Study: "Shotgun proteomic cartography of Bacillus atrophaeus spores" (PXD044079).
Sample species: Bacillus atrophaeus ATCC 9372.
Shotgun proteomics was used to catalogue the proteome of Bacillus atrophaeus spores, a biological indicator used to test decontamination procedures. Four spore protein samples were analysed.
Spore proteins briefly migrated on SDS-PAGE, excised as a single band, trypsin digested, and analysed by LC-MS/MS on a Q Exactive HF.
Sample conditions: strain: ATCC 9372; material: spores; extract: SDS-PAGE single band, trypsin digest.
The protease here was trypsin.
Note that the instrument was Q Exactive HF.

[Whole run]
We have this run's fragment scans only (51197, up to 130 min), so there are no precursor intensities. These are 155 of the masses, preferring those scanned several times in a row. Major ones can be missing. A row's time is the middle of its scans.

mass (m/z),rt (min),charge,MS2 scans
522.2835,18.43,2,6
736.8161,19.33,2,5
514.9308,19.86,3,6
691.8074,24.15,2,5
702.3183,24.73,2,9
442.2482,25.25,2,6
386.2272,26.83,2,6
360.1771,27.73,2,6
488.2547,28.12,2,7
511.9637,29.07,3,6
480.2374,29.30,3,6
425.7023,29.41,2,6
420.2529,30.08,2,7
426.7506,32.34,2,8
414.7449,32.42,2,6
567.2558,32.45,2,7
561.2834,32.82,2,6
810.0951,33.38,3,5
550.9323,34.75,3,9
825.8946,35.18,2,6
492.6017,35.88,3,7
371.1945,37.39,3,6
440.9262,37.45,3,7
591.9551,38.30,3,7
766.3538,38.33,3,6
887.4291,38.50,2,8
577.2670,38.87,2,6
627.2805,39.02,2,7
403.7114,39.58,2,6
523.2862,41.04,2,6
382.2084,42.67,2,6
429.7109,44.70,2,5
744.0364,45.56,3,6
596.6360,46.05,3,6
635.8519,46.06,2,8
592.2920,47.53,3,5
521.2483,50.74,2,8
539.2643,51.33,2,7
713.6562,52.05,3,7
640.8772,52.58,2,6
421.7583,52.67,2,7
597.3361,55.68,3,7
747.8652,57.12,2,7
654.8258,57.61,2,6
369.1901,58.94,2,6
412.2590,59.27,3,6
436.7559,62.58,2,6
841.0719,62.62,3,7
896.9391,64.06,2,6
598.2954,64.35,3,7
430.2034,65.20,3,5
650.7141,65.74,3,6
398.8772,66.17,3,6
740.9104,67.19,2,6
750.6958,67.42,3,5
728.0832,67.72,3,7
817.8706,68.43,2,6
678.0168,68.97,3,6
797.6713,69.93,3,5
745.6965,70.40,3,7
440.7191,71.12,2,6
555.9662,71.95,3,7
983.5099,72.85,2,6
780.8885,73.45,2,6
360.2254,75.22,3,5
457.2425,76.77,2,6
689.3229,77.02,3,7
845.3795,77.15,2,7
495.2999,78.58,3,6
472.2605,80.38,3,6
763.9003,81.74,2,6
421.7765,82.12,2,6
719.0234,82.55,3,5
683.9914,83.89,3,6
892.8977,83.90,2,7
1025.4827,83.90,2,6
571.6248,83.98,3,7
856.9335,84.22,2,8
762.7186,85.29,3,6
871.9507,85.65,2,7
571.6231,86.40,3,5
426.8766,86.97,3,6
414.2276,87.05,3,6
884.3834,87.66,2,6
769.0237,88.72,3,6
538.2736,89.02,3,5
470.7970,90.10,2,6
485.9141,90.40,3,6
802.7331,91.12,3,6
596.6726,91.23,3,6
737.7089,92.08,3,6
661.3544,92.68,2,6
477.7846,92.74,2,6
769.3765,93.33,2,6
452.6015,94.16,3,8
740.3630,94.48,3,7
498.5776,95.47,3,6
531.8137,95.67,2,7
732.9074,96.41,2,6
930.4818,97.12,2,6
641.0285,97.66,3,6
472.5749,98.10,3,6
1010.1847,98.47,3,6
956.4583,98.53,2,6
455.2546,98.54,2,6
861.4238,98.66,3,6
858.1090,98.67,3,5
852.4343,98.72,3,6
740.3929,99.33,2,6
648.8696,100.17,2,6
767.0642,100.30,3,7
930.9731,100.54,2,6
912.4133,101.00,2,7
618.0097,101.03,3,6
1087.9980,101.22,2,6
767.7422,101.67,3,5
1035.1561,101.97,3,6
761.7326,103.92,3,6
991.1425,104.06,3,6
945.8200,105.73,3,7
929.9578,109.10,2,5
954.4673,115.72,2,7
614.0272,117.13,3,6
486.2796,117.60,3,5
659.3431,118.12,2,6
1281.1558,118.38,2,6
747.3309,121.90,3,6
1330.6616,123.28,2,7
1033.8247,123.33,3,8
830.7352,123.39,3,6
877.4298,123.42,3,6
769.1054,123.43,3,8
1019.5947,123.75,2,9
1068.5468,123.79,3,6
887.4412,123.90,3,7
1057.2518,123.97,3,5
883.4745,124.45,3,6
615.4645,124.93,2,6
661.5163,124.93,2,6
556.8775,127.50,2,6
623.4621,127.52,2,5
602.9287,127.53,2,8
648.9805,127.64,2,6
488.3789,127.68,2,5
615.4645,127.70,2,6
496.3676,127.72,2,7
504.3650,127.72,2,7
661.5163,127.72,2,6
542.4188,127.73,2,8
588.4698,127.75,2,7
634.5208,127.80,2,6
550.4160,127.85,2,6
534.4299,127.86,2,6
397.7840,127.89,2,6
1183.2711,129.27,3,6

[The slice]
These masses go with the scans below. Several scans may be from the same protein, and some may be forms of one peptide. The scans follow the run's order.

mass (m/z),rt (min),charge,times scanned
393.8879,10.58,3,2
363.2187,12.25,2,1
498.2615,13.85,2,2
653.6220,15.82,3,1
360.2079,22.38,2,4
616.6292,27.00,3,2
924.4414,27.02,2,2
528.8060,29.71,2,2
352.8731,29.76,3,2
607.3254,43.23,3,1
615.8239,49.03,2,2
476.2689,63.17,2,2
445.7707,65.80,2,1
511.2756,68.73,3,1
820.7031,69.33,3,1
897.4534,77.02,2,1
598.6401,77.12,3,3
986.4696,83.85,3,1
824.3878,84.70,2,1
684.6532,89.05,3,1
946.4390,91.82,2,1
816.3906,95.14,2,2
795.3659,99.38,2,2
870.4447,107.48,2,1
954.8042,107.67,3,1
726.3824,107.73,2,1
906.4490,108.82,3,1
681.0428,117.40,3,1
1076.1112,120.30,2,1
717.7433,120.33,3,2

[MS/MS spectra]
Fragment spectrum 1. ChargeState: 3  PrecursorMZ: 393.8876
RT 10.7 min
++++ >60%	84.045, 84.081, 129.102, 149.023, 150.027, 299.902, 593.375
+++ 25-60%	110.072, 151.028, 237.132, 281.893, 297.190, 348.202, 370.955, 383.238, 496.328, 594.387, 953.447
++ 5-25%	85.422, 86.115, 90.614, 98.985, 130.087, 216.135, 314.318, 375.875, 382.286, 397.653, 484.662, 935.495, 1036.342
Suggested sequence: QENSKPIHVK
Probability: 0.90
Identified fragments:
mz,ion
84.045,Imm-E-H2O
84.081,Imm-K-NH3
110.072,Imm-H
129.102,y_1-H2O
130.087,y_1-NH3
297.190,y_5²⁺
348.202,internal PIH
383.238,y_3
496.328,y_4
593.375,y_5

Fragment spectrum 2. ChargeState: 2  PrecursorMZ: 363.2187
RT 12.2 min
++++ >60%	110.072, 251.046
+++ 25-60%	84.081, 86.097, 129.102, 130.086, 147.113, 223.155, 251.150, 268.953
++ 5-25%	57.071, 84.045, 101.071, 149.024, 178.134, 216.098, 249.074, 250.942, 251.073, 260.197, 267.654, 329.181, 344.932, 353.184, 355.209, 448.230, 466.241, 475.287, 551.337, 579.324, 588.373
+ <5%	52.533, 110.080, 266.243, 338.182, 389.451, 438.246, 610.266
Suggested sequence: HLVASAK
Probability: 0.90
Identified fragments:
mz,ion
84.081,Imm-K-NH3
86.097,Imm-L/I
110.072,Imm-H
129.102,y_1-H2O
130.086,y_1-NH3
147.113,y_1
223.155,a_2
251.150,b_2
329.181,internal VASA
475.287,y_5
579.324,b_6
588.373,y_6

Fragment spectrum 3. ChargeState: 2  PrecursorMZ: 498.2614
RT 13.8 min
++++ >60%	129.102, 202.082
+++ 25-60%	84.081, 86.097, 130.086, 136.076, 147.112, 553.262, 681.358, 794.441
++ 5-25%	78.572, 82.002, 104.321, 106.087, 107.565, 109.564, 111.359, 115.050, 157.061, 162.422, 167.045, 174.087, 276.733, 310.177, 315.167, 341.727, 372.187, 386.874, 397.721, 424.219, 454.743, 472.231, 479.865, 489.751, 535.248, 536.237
Suggested sequence: SNLKENYK
Probability: 0.99
Identified fragments:
mz,ion
84.081,Imm-K-NH3
86.097,Imm-L/I
129.102,y_1-H2O
130.086,y_1-NH3
136.076,Imm-Y
147.112,y_1
174.087,a_2
202.082,b_2
310.177,y_2
315.167,b_3
372.187,internal KEN
397.721,y_6²⁺
424.219,y_3
454.743,y_7²⁺
489.751,parent-NH3²⁺
535.248,y_4-H2O
536.237,y_4-NH3
553.262,y_4
681.358,y_5
794.441,y_6

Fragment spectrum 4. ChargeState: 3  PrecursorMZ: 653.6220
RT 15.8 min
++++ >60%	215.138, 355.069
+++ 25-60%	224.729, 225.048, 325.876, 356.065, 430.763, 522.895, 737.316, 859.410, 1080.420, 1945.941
Suggested sequence: ELDQEQNDQSDNHMKK
Probability: 0.60
Identified fragments:
mz,ion
215.138,a_2
737.316,y_12²⁺
859.410,y_7

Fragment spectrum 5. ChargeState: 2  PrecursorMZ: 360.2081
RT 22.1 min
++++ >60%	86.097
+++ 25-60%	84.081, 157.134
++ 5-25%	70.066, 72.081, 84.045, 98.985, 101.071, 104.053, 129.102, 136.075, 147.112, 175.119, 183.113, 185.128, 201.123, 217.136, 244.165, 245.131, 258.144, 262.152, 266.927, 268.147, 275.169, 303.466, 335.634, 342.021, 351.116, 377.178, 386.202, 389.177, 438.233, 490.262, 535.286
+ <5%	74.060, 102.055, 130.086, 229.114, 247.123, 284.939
Suggested sequence: unassigned

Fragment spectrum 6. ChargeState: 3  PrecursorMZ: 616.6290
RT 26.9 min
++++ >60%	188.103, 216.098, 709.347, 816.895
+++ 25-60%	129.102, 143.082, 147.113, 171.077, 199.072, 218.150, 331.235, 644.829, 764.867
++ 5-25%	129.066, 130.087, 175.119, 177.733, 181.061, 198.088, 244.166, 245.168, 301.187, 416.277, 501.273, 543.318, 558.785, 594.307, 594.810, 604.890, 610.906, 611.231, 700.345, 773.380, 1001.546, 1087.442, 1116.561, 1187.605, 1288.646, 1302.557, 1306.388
Suggested sequence: NTSQETADNTSRPDIAK
Probability: 0.99
Identified fragments:
mz,ion
129.102,y_1-H2O
130.087,y_1-NH3
147.113,y_1
188.103,a_2
198.088,b_2-H2O
199.072,b_2-NH3
216.098,b_2
218.150,y_2
331.235,y_3
501.273,y_9²⁺
543.318,y_5
558.785,y_10²⁺
594.307,y_11²⁺
594.810,y_11²⁺ M+1
644.829,y_12²⁺
700.345,y_13-H2O²⁺
709.347,y_13²⁺
764.867,y_14-NH3²⁺
773.380,y_14²⁺
816.895,y_15²⁺
1001.546,y_9
1116.561,y_10
1187.605,y_11
1288.646,y_12

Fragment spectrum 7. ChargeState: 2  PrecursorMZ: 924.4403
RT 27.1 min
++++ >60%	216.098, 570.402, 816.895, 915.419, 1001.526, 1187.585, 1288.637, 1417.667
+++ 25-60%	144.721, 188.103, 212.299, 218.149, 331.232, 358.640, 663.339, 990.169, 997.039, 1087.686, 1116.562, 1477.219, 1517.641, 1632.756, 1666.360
Same neutral mass as scan 6, at another charge and at about the same time. Recurring here: that scan's b_2, y_2, y_3, y_9, y_10, y_11, y_12 and y_15²⁺.
Suggested sequence: NTSQETADNTSRPDIAK
Probability: 0.99
Identified fragments:
mz,ion
188.103,a_2
216.098,b_2
218.149,y_2
331.232,y_3
816.895,y_15²⁺
915.419,parent-H2O²⁺
1001.526,y_9
1116.562,y_10
1187.585,y_11
1288.637,y_12
1417.667,y_13
1517.641,b_14
1632.756,y_15

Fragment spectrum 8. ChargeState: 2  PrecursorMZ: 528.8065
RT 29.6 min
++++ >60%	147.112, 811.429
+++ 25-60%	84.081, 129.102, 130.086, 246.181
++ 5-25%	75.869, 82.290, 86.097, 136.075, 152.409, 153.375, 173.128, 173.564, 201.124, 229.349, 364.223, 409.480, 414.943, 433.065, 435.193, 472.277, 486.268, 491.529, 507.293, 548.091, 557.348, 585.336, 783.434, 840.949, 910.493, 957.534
Suggested sequence: VTERVPEVK
Probability: 0.99
Identified fragments:
mz,ion
84.081,Imm-K-NH3
129.102,y_1-H2O
130.086,y_1-NH3
147.112,y_1
173.128,a_2
201.124,b_2
246.181,y_2
364.223,y_6²⁺
472.277,y_4
486.268,b_4
585.336,b_5
783.434,a_7
811.429,b_7
910.493,b_8
957.534,y_8

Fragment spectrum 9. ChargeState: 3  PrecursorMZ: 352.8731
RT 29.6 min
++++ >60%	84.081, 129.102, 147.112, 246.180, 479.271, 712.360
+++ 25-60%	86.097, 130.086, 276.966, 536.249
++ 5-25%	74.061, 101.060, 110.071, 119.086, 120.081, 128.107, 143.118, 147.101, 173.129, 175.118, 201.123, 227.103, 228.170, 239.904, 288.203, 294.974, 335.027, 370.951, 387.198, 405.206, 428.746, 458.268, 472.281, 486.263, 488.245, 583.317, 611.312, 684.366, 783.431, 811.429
Same neutral mass as scan 8, at another charge and at about the same time. Recurring here: scan 8's b_2, b_4, b_7, y_1, y_2 and y_4.
Suggested sequence: VTERVPEVK
Probability: 0.99
Identified fragments:
mz,ion
74.061,y_1²⁺
84.081,Imm-K-NH3
129.102,y_1-H2O
130.086,y_1-NH3
147.112,y_1
173.129,a_2
201.123,b_2
228.170,y_2-H2O
246.180,y_2
387.198,internal TER
428.746,y_7²⁺
458.268,a_4
472.281,y_4
479.271,y_8²⁺
486.263,b_4
783.431,a_7
811.429,b_7

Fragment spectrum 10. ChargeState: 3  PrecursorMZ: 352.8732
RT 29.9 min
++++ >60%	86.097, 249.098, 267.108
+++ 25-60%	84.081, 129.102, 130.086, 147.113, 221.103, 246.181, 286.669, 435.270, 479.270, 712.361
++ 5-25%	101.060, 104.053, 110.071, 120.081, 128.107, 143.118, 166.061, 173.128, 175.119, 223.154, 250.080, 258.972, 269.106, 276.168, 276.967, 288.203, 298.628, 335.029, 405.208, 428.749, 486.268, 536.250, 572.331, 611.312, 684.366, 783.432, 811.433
Same precursor as scan 9 and at about the same time. Recurring here: that scan's b_4, b_7, y_1, y_2, y_7²⁺ and y_8²⁺.
Suggested sequence: VTERVPEVK
Probability: 0.99
Identified fragments:
mz,ion
84.081,Imm-K-NH3
129.102,y_1-H2O
130.086,y_1-NH3
147.113,y_1
173.128,a_2
246.181,y_2
428.749,y_7²⁺
479.270,y_8²⁺
486.268,b_4
783.432,a_7
811.433,b_7

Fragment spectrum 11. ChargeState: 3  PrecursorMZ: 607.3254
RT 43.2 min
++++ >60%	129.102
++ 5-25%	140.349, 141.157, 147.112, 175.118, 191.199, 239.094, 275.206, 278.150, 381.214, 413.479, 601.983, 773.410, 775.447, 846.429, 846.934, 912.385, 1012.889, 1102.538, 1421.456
Suggested sequence: KFEGKKPDQIELEMK
Probability: 0.90
Identified fragments:
mz,ion
129.102,y_1-H2O
147.112,y_1
278.150,y_2
846.429,y_14²⁺
846.934,y_14²⁺ M+1
1102.538,y_9

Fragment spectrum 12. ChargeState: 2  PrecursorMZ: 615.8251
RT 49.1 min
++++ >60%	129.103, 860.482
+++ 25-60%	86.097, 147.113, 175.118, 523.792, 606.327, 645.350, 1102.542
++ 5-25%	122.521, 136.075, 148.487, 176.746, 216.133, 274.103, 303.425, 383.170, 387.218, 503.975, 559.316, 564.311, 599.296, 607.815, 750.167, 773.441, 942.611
Suggested sequence: KPDQIELEMK
Probability: 0.60
Identified fragments:
mz,ion
86.097,Imm-L/I
129.103,y_1-H2O
147.113,y_1
564.311,b_5-H2O
1102.542,y_9

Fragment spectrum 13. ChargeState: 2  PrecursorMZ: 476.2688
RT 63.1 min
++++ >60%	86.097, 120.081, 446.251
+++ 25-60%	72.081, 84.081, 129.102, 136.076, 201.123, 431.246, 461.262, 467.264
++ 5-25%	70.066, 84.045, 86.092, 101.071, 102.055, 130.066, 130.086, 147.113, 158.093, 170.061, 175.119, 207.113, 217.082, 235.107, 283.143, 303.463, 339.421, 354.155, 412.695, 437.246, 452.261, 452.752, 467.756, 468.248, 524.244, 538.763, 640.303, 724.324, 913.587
Suggested sequence: no peptide assigned

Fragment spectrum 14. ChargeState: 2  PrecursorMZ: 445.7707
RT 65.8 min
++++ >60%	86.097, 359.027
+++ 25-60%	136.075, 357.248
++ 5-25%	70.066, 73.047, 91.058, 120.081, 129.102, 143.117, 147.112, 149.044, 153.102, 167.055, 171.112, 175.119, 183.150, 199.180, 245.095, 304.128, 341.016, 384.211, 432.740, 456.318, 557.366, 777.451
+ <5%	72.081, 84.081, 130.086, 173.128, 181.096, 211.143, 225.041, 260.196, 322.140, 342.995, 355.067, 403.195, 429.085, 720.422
Suggested sequence: LGYTVPIK
Probability: 0.99
Identified fragments:
mz,ion
70.066,Imm-P
72.081,Imm-V
84.081,Imm-K-NH3
86.097,Imm-L/I
129.102,y_1-H2O
130.086,y_1-NH3
136.075,Imm-Y
143.117,a_2
147.112,y_1
153.102,b_2-H2O
171.112,b_2
183.150,internal PI-CO
211.143,internal PI
260.196,y_2
304.128,internal GYT-H2O
322.140,internal GYT
357.248,y_3
456.318,y_4
557.366,y_5
720.422,y_6
777.451,y_7

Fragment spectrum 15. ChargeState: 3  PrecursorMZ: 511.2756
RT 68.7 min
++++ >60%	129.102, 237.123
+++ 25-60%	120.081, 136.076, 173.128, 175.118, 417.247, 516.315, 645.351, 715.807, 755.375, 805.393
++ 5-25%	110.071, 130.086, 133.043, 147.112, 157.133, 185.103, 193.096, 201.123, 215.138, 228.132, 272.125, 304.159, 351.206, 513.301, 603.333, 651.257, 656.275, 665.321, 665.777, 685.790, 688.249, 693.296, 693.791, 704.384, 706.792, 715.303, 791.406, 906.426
Suggested sequence: LKDGVLTC(cam)EVLER
Probability: 0.99
Identified fragments:
mz,ion
133.043,Imm-C(cam)
175.118,y_1
272.125,internal DGV
304.159,y_2
417.247,y_3
513.301,b_5
516.315,y_4
645.351,y_5
805.393,y_6
906.426,y_7

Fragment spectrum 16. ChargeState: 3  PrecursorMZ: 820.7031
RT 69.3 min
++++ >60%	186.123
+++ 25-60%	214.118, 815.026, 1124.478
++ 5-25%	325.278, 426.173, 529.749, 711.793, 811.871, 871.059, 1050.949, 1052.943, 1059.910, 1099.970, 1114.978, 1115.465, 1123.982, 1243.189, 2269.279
Suggested sequence: unknown

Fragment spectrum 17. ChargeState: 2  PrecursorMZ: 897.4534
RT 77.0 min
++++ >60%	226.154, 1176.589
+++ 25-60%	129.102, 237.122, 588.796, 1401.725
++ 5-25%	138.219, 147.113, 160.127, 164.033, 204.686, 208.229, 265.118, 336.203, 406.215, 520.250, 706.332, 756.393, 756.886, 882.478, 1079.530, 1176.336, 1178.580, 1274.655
Suggested sequence: TYQPKPPYIWNC(cam)VK
Probability: 0.99
Identified fragments:
mz,ion
129.102,y_1-H2O
147.113,y_1
226.154,internal PK
237.122,a_2
265.118,b_2
406.215,y_3
520.250,y_4
588.796,y_9²⁺
706.332,y_5
756.886,y_12-NH3²⁺
1079.530,y_8
1176.589,y_9
1274.655,b_10
1401.725,y_11

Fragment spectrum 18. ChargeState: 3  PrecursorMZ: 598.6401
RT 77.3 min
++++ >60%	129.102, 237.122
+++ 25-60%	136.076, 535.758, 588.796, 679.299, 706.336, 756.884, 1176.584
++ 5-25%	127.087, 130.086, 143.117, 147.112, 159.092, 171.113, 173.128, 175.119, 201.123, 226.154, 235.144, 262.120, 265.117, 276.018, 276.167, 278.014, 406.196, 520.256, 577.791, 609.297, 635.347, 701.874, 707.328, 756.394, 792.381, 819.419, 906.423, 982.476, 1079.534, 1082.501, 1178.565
Same neutral mass as scan 17, in a different charge state and at about the same time. The peaks in common include scan 17's b_2, y_1, y_4, y_5, y_8, y_9 and y_9²⁺.
Suggested sequence: TYQPKPPYIWNC(cam)VK
Probability: 0.99
Identified fragments:
mz,ion
129.102,y_1-H2O
130.086,y_1-NH3
136.076,Imm-Y
147.112,y_1
159.092,Imm-W
226.154,internal PK
237.122,a_2
265.117,b_2
520.256,y_4
588.796,y_9²⁺
706.336,y_5
756.884,y_12-NH3²⁺
819.419,y_6
982.476,y_7
1079.534,y_8
1176.584,y_9

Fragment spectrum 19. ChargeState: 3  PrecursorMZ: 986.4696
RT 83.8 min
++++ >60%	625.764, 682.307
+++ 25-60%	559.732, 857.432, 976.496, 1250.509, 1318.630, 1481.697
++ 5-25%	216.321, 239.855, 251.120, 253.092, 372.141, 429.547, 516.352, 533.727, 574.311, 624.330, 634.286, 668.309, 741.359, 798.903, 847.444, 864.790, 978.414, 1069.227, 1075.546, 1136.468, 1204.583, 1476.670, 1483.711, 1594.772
Suggested sequence: HDHMINTESANIIYNEVETDDKQLK
Probability: 0.99
Identified fragments:
mz,ion
253.092,b_2
372.141,b_3-H2O
516.352,y_4
559.732,b_10-H2O²⁺
625.764,b_11²⁺
634.286,b_5
682.307,b_12²⁺
741.359,y_12²⁺
847.444,y_7
976.496,y_8
978.414,b_8
1075.546,y_9
1136.468,b_10
1204.583,y_10
1250.509,b_11
1318.630,y_11
1476.670,b_13
1481.697,y_12
1594.772,y_13

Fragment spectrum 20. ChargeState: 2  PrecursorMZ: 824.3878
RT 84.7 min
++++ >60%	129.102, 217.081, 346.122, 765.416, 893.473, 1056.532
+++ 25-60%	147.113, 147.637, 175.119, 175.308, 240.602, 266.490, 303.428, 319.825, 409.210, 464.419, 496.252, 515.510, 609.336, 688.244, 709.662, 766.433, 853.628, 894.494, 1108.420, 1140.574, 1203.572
Suggested sequence: SEEVM(ox)YQGVLSYAR
Probability: 0.99
Identified fragments:
mz,ion
175.119,y_1
217.081,b_2
346.122,b_3
409.210,y_3
496.252,y_4
609.336,y_5
765.416,y_7
893.473,y_8
1056.532,y_9
1203.572,y_10

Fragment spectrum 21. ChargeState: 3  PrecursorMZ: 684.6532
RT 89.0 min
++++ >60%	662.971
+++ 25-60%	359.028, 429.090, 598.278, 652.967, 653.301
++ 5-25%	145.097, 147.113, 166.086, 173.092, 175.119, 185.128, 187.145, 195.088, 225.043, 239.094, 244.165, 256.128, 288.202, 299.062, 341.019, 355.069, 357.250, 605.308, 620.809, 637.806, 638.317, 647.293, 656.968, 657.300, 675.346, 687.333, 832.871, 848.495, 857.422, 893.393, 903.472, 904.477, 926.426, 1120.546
Suggested sequence: no confident match

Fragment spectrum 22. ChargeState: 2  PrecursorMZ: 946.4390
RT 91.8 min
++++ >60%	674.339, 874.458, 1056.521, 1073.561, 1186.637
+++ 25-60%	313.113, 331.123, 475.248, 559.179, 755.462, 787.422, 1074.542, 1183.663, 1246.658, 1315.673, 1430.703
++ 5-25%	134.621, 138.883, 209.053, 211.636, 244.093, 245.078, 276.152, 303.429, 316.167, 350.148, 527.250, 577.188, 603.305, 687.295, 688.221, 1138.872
Suggested sequence: ENSMDEIQASIAQAQEK
Probability: 0.99
Identified fragments:
mz,ion
244.093,b_2
276.152,y_2
313.113,b_3-H2O
331.123,b_3
475.248,y_4
559.179,b_5-H2O
577.188,b_5
603.305,y_5
674.339,y_6
688.221,b_6-H2O
787.422,y_7
874.458,y_8
1056.521,y_10-NH3
1073.561,y_10
1186.637,y_11
1315.673,y_12
1430.703,y_13

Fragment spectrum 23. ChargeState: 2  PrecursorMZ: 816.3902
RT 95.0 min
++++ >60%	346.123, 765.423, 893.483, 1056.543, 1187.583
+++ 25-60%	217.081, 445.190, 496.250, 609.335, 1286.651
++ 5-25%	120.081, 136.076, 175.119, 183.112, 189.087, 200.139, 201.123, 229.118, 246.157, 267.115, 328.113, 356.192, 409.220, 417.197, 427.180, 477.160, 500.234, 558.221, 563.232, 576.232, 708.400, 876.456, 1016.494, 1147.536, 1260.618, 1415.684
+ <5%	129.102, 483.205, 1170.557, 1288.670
Relative to scan 20, the neutral mass is about 16.00 Da lighter. The peaks in common include that scan's b_3, y_1, y_3, y_4, y_5, y_7, y_8 and y_9. Shifted by that mass: that scan's y_10 to 1187.583.
Suggested sequence: SEEVMYQGVLSYAR
Probability: 0.99
Identified fragments:
mz,ion
136.076,Imm-Y
175.119,y_1
183.112,internal LS-H2O
189.087,a_2
201.123,internal LS
217.081,b_2
229.118,internal EV
246.157,y_2
328.113,b_3-H2O
346.123,b_3
409.220,y_3
417.197,a_4
427.180,b_4-H2O
445.190,b_4
496.250,y_4
558.221,b_5-H2O
576.232,b_5
609.335,y_5
708.400,y_6
765.423,y_7
876.456,y_8-NH3
893.483,y_8
1056.543,y_9
1170.557,y_10-NH3
1187.583,y_10
1286.651,y_11
1415.684,y_12

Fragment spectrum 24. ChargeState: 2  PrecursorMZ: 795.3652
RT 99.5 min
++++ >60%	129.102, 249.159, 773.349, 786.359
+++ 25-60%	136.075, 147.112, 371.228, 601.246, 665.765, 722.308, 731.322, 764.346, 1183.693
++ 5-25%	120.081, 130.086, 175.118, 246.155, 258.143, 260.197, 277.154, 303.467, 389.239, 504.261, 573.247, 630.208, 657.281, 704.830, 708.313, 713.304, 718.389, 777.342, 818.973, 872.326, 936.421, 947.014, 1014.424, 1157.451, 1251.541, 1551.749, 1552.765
Suggested sequence: no peptide assigned

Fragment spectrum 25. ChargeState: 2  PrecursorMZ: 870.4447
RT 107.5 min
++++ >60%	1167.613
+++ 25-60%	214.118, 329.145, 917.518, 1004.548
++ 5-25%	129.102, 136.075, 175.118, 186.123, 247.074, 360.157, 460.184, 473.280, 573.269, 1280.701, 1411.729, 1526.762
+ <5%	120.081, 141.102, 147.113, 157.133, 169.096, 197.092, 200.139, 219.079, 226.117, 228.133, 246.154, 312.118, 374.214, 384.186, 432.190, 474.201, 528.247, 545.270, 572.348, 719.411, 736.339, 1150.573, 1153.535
Suggested sequence: NVDMIYSPTFVVQAR
Probability: 0.99
Identified fragments:
mz,ion
120.081,Imm-F
136.075,Imm-Y
175.118,y_1
186.123,a_2
197.092,b_2-NH3
200.139,internal VQ-CO
214.118,b_2
219.079,internal DM-CO
228.133,internal VQ
246.154,y_2
247.074,internal DM
312.118,b_3-NH3
329.145,b_3
360.157,internal DMI
374.214,y_3
432.190,a_4
460.184,b_4
473.280,y_4
545.270,a_5
572.348,y_5
573.269,b_5
719.411,y_6
917.518,y_8
1004.548,y_9
1167.613,y_10
1280.701,y_11
1411.729,y_12
1526.762,y_13

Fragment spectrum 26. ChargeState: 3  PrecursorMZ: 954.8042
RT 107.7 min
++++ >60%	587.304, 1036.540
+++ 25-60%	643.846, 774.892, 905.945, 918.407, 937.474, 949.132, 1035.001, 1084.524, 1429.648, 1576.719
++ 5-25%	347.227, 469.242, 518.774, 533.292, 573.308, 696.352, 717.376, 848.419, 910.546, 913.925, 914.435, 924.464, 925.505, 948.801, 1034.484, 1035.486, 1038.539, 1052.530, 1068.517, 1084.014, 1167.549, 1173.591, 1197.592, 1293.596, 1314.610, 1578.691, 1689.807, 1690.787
Suggested sequence: RPEQPSIEVHLFDFDQEVYGESIK
Probability: 0.99
Identified fragments:
mz,ion
347.227,y_3
469.242,b_8²⁺
518.774,b_9²⁺
533.292,y_5
587.304,b_10²⁺
643.846,b_11²⁺
696.352,y_6
717.376,b_12²⁺
774.892,b_13²⁺
848.419,b_14²⁺
905.945,b_15²⁺
913.925,y_15²⁺
914.435,y_15²⁺ M+1
924.464,y_8
937.474,b_8
948.801,parent-H2O³⁺
949.132,parent-NH3³⁺
1034.484,b_17²⁺
1035.486,y_9-NH3
1036.540,b_9
1052.530,y_9
1084.014,b_18²⁺
1084.524,y_18²⁺
1167.549,y_10
1173.591,b_10
1293.596,b_22-NH3²⁺
1314.610,y_11
1429.648,y_12
1576.719,y_13
1689.807,y_14

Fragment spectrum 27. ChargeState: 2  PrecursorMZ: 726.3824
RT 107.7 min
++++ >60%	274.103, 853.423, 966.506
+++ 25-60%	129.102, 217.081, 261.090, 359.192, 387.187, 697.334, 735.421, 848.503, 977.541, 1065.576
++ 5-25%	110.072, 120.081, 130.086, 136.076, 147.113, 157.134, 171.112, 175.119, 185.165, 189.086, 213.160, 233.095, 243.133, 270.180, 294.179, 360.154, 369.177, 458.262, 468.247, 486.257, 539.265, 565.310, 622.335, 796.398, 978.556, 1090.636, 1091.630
Suggested sequence: SEGLVLGVGTNMFK
Probability: 0.99
Identified fragments:
mz,ion
120.081,Imm-F
129.102,y_1-H2O
130.086,y_1-NH3
147.113,y_1
171.112,internal GL
185.165,internal LV-CO
189.086,a_2
213.160,internal LV
217.081,b_2
270.180,internal GLV
274.103,b_3
294.179,y_2
359.192,a_4
369.177,b_4-H2O
387.187,b_4
458.262,a_5
468.247,b_5-H2O
486.257,b_5
539.265,y_4
697.334,y_6
796.398,y_7
853.423,y_8
966.506,y_9
1065.576,y_10

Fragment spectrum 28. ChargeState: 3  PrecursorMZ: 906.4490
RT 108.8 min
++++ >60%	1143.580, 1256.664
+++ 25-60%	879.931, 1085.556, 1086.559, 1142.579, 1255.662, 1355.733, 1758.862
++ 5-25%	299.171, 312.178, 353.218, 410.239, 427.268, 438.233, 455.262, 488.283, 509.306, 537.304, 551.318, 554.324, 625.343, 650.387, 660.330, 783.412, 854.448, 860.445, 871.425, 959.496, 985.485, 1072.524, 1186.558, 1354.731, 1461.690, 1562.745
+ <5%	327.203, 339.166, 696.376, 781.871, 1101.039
Suggested sequence: IGQFAGAGSAVPVTGFANSMASAALEHR
Probability: 0.90
Identified fragments:
mz,ion
299.171,b_3
312.178,y_2
625.343,y_5
696.376,y_6
781.871,y_15²⁺
783.412,y_7
854.448,y_8
871.425,y_17-NH3²⁺
879.931,y_17²⁺
959.496,b_11
985.485,y_9
1072.524,y_10
1101.039,y_23²⁺
1186.558,y_11
1256.664,b_14
1461.690,y_14
1562.745,y_15
1758.862,y_17
Likely also present: GVANLVLGPGATVGDELAR, charge 2, m/z 905.00; its peaks: b_5 455.262, y_4 488.283, y_6 660.330, y_8 860.445, y_11 1085.556, y_12 1142.579, y_13 1255.662, y_14 1354.731

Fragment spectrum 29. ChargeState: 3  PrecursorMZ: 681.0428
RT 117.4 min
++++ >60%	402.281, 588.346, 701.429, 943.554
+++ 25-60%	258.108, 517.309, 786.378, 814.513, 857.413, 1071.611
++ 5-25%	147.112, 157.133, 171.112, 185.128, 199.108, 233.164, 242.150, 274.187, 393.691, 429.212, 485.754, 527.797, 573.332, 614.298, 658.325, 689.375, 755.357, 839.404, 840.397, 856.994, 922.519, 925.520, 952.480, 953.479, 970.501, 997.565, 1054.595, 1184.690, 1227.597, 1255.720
Suggested sequence: TPMNTLQALQELIADVRK
Probability: 0.95
Identified fragments:
mz,ion
147.112,y_1
157.133,internal AL-CO
171.112,a_2
185.128,internal AL
199.108,b_2
242.150,internal LQ
258.108,internal QE
402.281,y_3
517.309,y_4
527.797,y_9-NH3²⁺
588.346,y_5
658.325,b_6
701.429,y_6
786.378,b_7
814.513,y_7
839.404,b_8-H2O
840.397,b_8-NH3
857.413,b_8
943.554,y_8
952.480,b_9-H2O
953.479,b_9-NH3
970.501,b_9
1054.595,y_9-NH3
1071.611,y_9
1184.690,y_10
1227.597,b_11
1255.720,y_11

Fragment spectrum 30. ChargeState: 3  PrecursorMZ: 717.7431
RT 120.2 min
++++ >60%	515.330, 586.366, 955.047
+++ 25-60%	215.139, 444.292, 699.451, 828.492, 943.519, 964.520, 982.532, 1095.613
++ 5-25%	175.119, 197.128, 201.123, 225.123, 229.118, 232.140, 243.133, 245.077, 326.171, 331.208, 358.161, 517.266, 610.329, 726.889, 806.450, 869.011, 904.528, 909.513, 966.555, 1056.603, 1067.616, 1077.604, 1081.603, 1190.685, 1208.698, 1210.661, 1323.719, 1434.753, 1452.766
Suggested sequence: EITAGRPVTGILDELAAIVGR
Probability: 0.99
Identified fragments:
mz,ion
175.119,y_1
197.128,internal PV
201.123,internal VT
215.139,a_2
225.123,b_2-H2O
229.118,internal LD
232.140,y_2
243.133,b_2
245.077,internal DE
326.171,b_3-H2O
331.208,y_3
358.161,internal LDE
444.292,y_4
515.330,y_5
586.366,y_6
610.329,b_6-H2O
699.451,y_7
726.889,b_14²⁺
806.450,b_8-H2O
828.492,y_8
869.011,y_17²⁺
904.528,y_18²⁺
943.519,y_9
955.047,y_19²⁺
964.520,b_10-H2O
982.532,b_10
1056.603,y_10
1067.616,a_11
1077.604,b_11-H2O
1095.613,b_11
1190.685,b_12-H2O
1208.698,b_12
1323.719,b_13
1434.753,b_14-H2O
1452.766,b_14

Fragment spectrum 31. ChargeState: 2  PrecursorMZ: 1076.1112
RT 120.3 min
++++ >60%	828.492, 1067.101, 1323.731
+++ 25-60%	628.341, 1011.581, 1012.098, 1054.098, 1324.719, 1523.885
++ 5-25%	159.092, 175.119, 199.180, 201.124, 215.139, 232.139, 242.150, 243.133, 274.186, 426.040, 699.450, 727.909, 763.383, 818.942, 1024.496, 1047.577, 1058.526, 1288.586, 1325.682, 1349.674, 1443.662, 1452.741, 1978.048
Same neutral mass as scan 30, at another charge and at about the same time. Recurring here: scan 30's b_2, b_13, b_14, y_1, y_2, y_7 and y_8.
Suggested sequence: EITAGRPVTGILDELAAIVGR
Probability: 0.90
Identified fragments:
mz,ion
175.119,y_1
201.124,internal VT
215.139,a_2
232.139,y_2
243.133,b_2
628.341,b_6
699.450,y_7
818.942,b_16²⁺
828.492,y_8
1011.581,y_20²⁺
1067.101,parent-H2O²⁺
1323.731,b_13
1452.741,b_14
1523.885,y_15

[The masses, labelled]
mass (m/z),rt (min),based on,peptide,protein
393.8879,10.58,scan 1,QENSKPIHVK,Lipoprotein (A0ABN3Z962)
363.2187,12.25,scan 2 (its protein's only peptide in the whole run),HLVASAK,Methyl-accepting chemotaxis protein (A0ABN3ZG80) (rests on one peptide)
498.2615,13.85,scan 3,SNLKENYK,Stage V sporulation protein AC (A0ABM5LYG8)
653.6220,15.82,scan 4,ELDQEQNDQSDNHMKK (uncertain),"Lipoprotein (A0ABN3Z962), if the peptide is right"
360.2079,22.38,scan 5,unlabelled,-
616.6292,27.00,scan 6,NTSQETADNTSRPDIAK,Lipoprotein (A0ABN3Z962)
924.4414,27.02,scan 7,NTSQETADNTSRPDIAK,Lipoprotein (A0ABN3Z962)
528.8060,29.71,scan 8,VTERVPEVK,Lipoprotein (A0ABN3Z962)
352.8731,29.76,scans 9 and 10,VTERVPEVK,Lipoprotein (A0ABN3Z962)
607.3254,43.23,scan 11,KFEGKKPDQIELEMK,Carboxylesterase (A0ABN3ZEH5)
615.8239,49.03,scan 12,KPDQIELEMK (uncertain),"Carboxylesterase (A0ABN3ZEH5), if the peptide is right"
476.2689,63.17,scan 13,unlabelled,-
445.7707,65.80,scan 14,LGYTVPIK,Carboxylesterase (A0ABN3ZEH5)
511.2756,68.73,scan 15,LKDGVLTC(cam)EVLER,xseA
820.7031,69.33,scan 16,unlabelled,-
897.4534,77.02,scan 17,TYQPKPPYIWNC(cam)VK,Stage V sporulation protein AC (A0ABM5LYG8)
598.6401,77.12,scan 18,TYQPKPPYIWNC(cam)VK,Stage V sporulation protein AC (A0ABM5LYG8)
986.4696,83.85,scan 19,HDHMINTESANIIYNEVETDDKQLK,Carboxylesterase (A0ABN3ZEH5)
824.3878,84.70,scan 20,SEEVM(ox)YQGVLSYAR,Carboxylesterase (A0ABN3ZEH5)
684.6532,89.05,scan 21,unlabelled,-
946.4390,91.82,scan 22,ENSMDEIQASIAQAQEK,DinB family protein (A0ABN3Z988)
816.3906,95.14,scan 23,SEEVMYQGVLSYAR,Carboxylesterase (A0ABN3ZEH5)
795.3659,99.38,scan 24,unlabelled,-
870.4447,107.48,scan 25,NVDMIYSPTFVVQAR,Carboxylesterase (A0ABN3ZEH5)
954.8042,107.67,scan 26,RPEQPSIEVHLFDFDQEVYGESIK,Riboflavin biosynthesis protein (A0ABM5LWB9)
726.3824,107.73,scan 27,SEGLVLGVGTNMFK,Stage V sporulation protein AC (A0ABM5LYG8)
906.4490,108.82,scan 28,IGQFAGAGSAVPVTGFANSMASAALEHR,Stage V sporulation protein AC (A0ABM5LYG8)
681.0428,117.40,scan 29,TPMNTLQALQELIADVRK,Carboxylesterase (A0ABN3ZEH5)
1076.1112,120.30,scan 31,EITAGRPVTGILDELAAIVGR,Lipoprotein (A0ABN3Z962)
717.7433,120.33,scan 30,EITAGRPVTGILDELAAIVGR,Lipoprotein (A0ABN3Z962)

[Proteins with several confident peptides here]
- Scans 1, 6, 7, 8, 9, 10, 30 and 31: 4 peptides of Lipoprotein (BATR1942_05175, A0ABN3Z962). These scans cover residues 35-61, 66-74 and 138-158 of its 209 residues. Scan 4 may belong here too.
- Scans 3, 17, 18, 27 and 28: 4 peptides of Stage V sporulation protein AC (BATR1942_09990, A0ABM5LYG8). These scans cover residues 2-9, 14-27 and 81-122 of its 150 residues.
- Scans 11, 14, 19, 20, 23, 25 and 29: 6 peptides of Carboxylesterase (BATR1942_14775, A0ABN3ZEH5). These scans cover residues 102-109, 122-135, 139-153 and 158-215 of its 246 residues. Scan 12 may belong here too.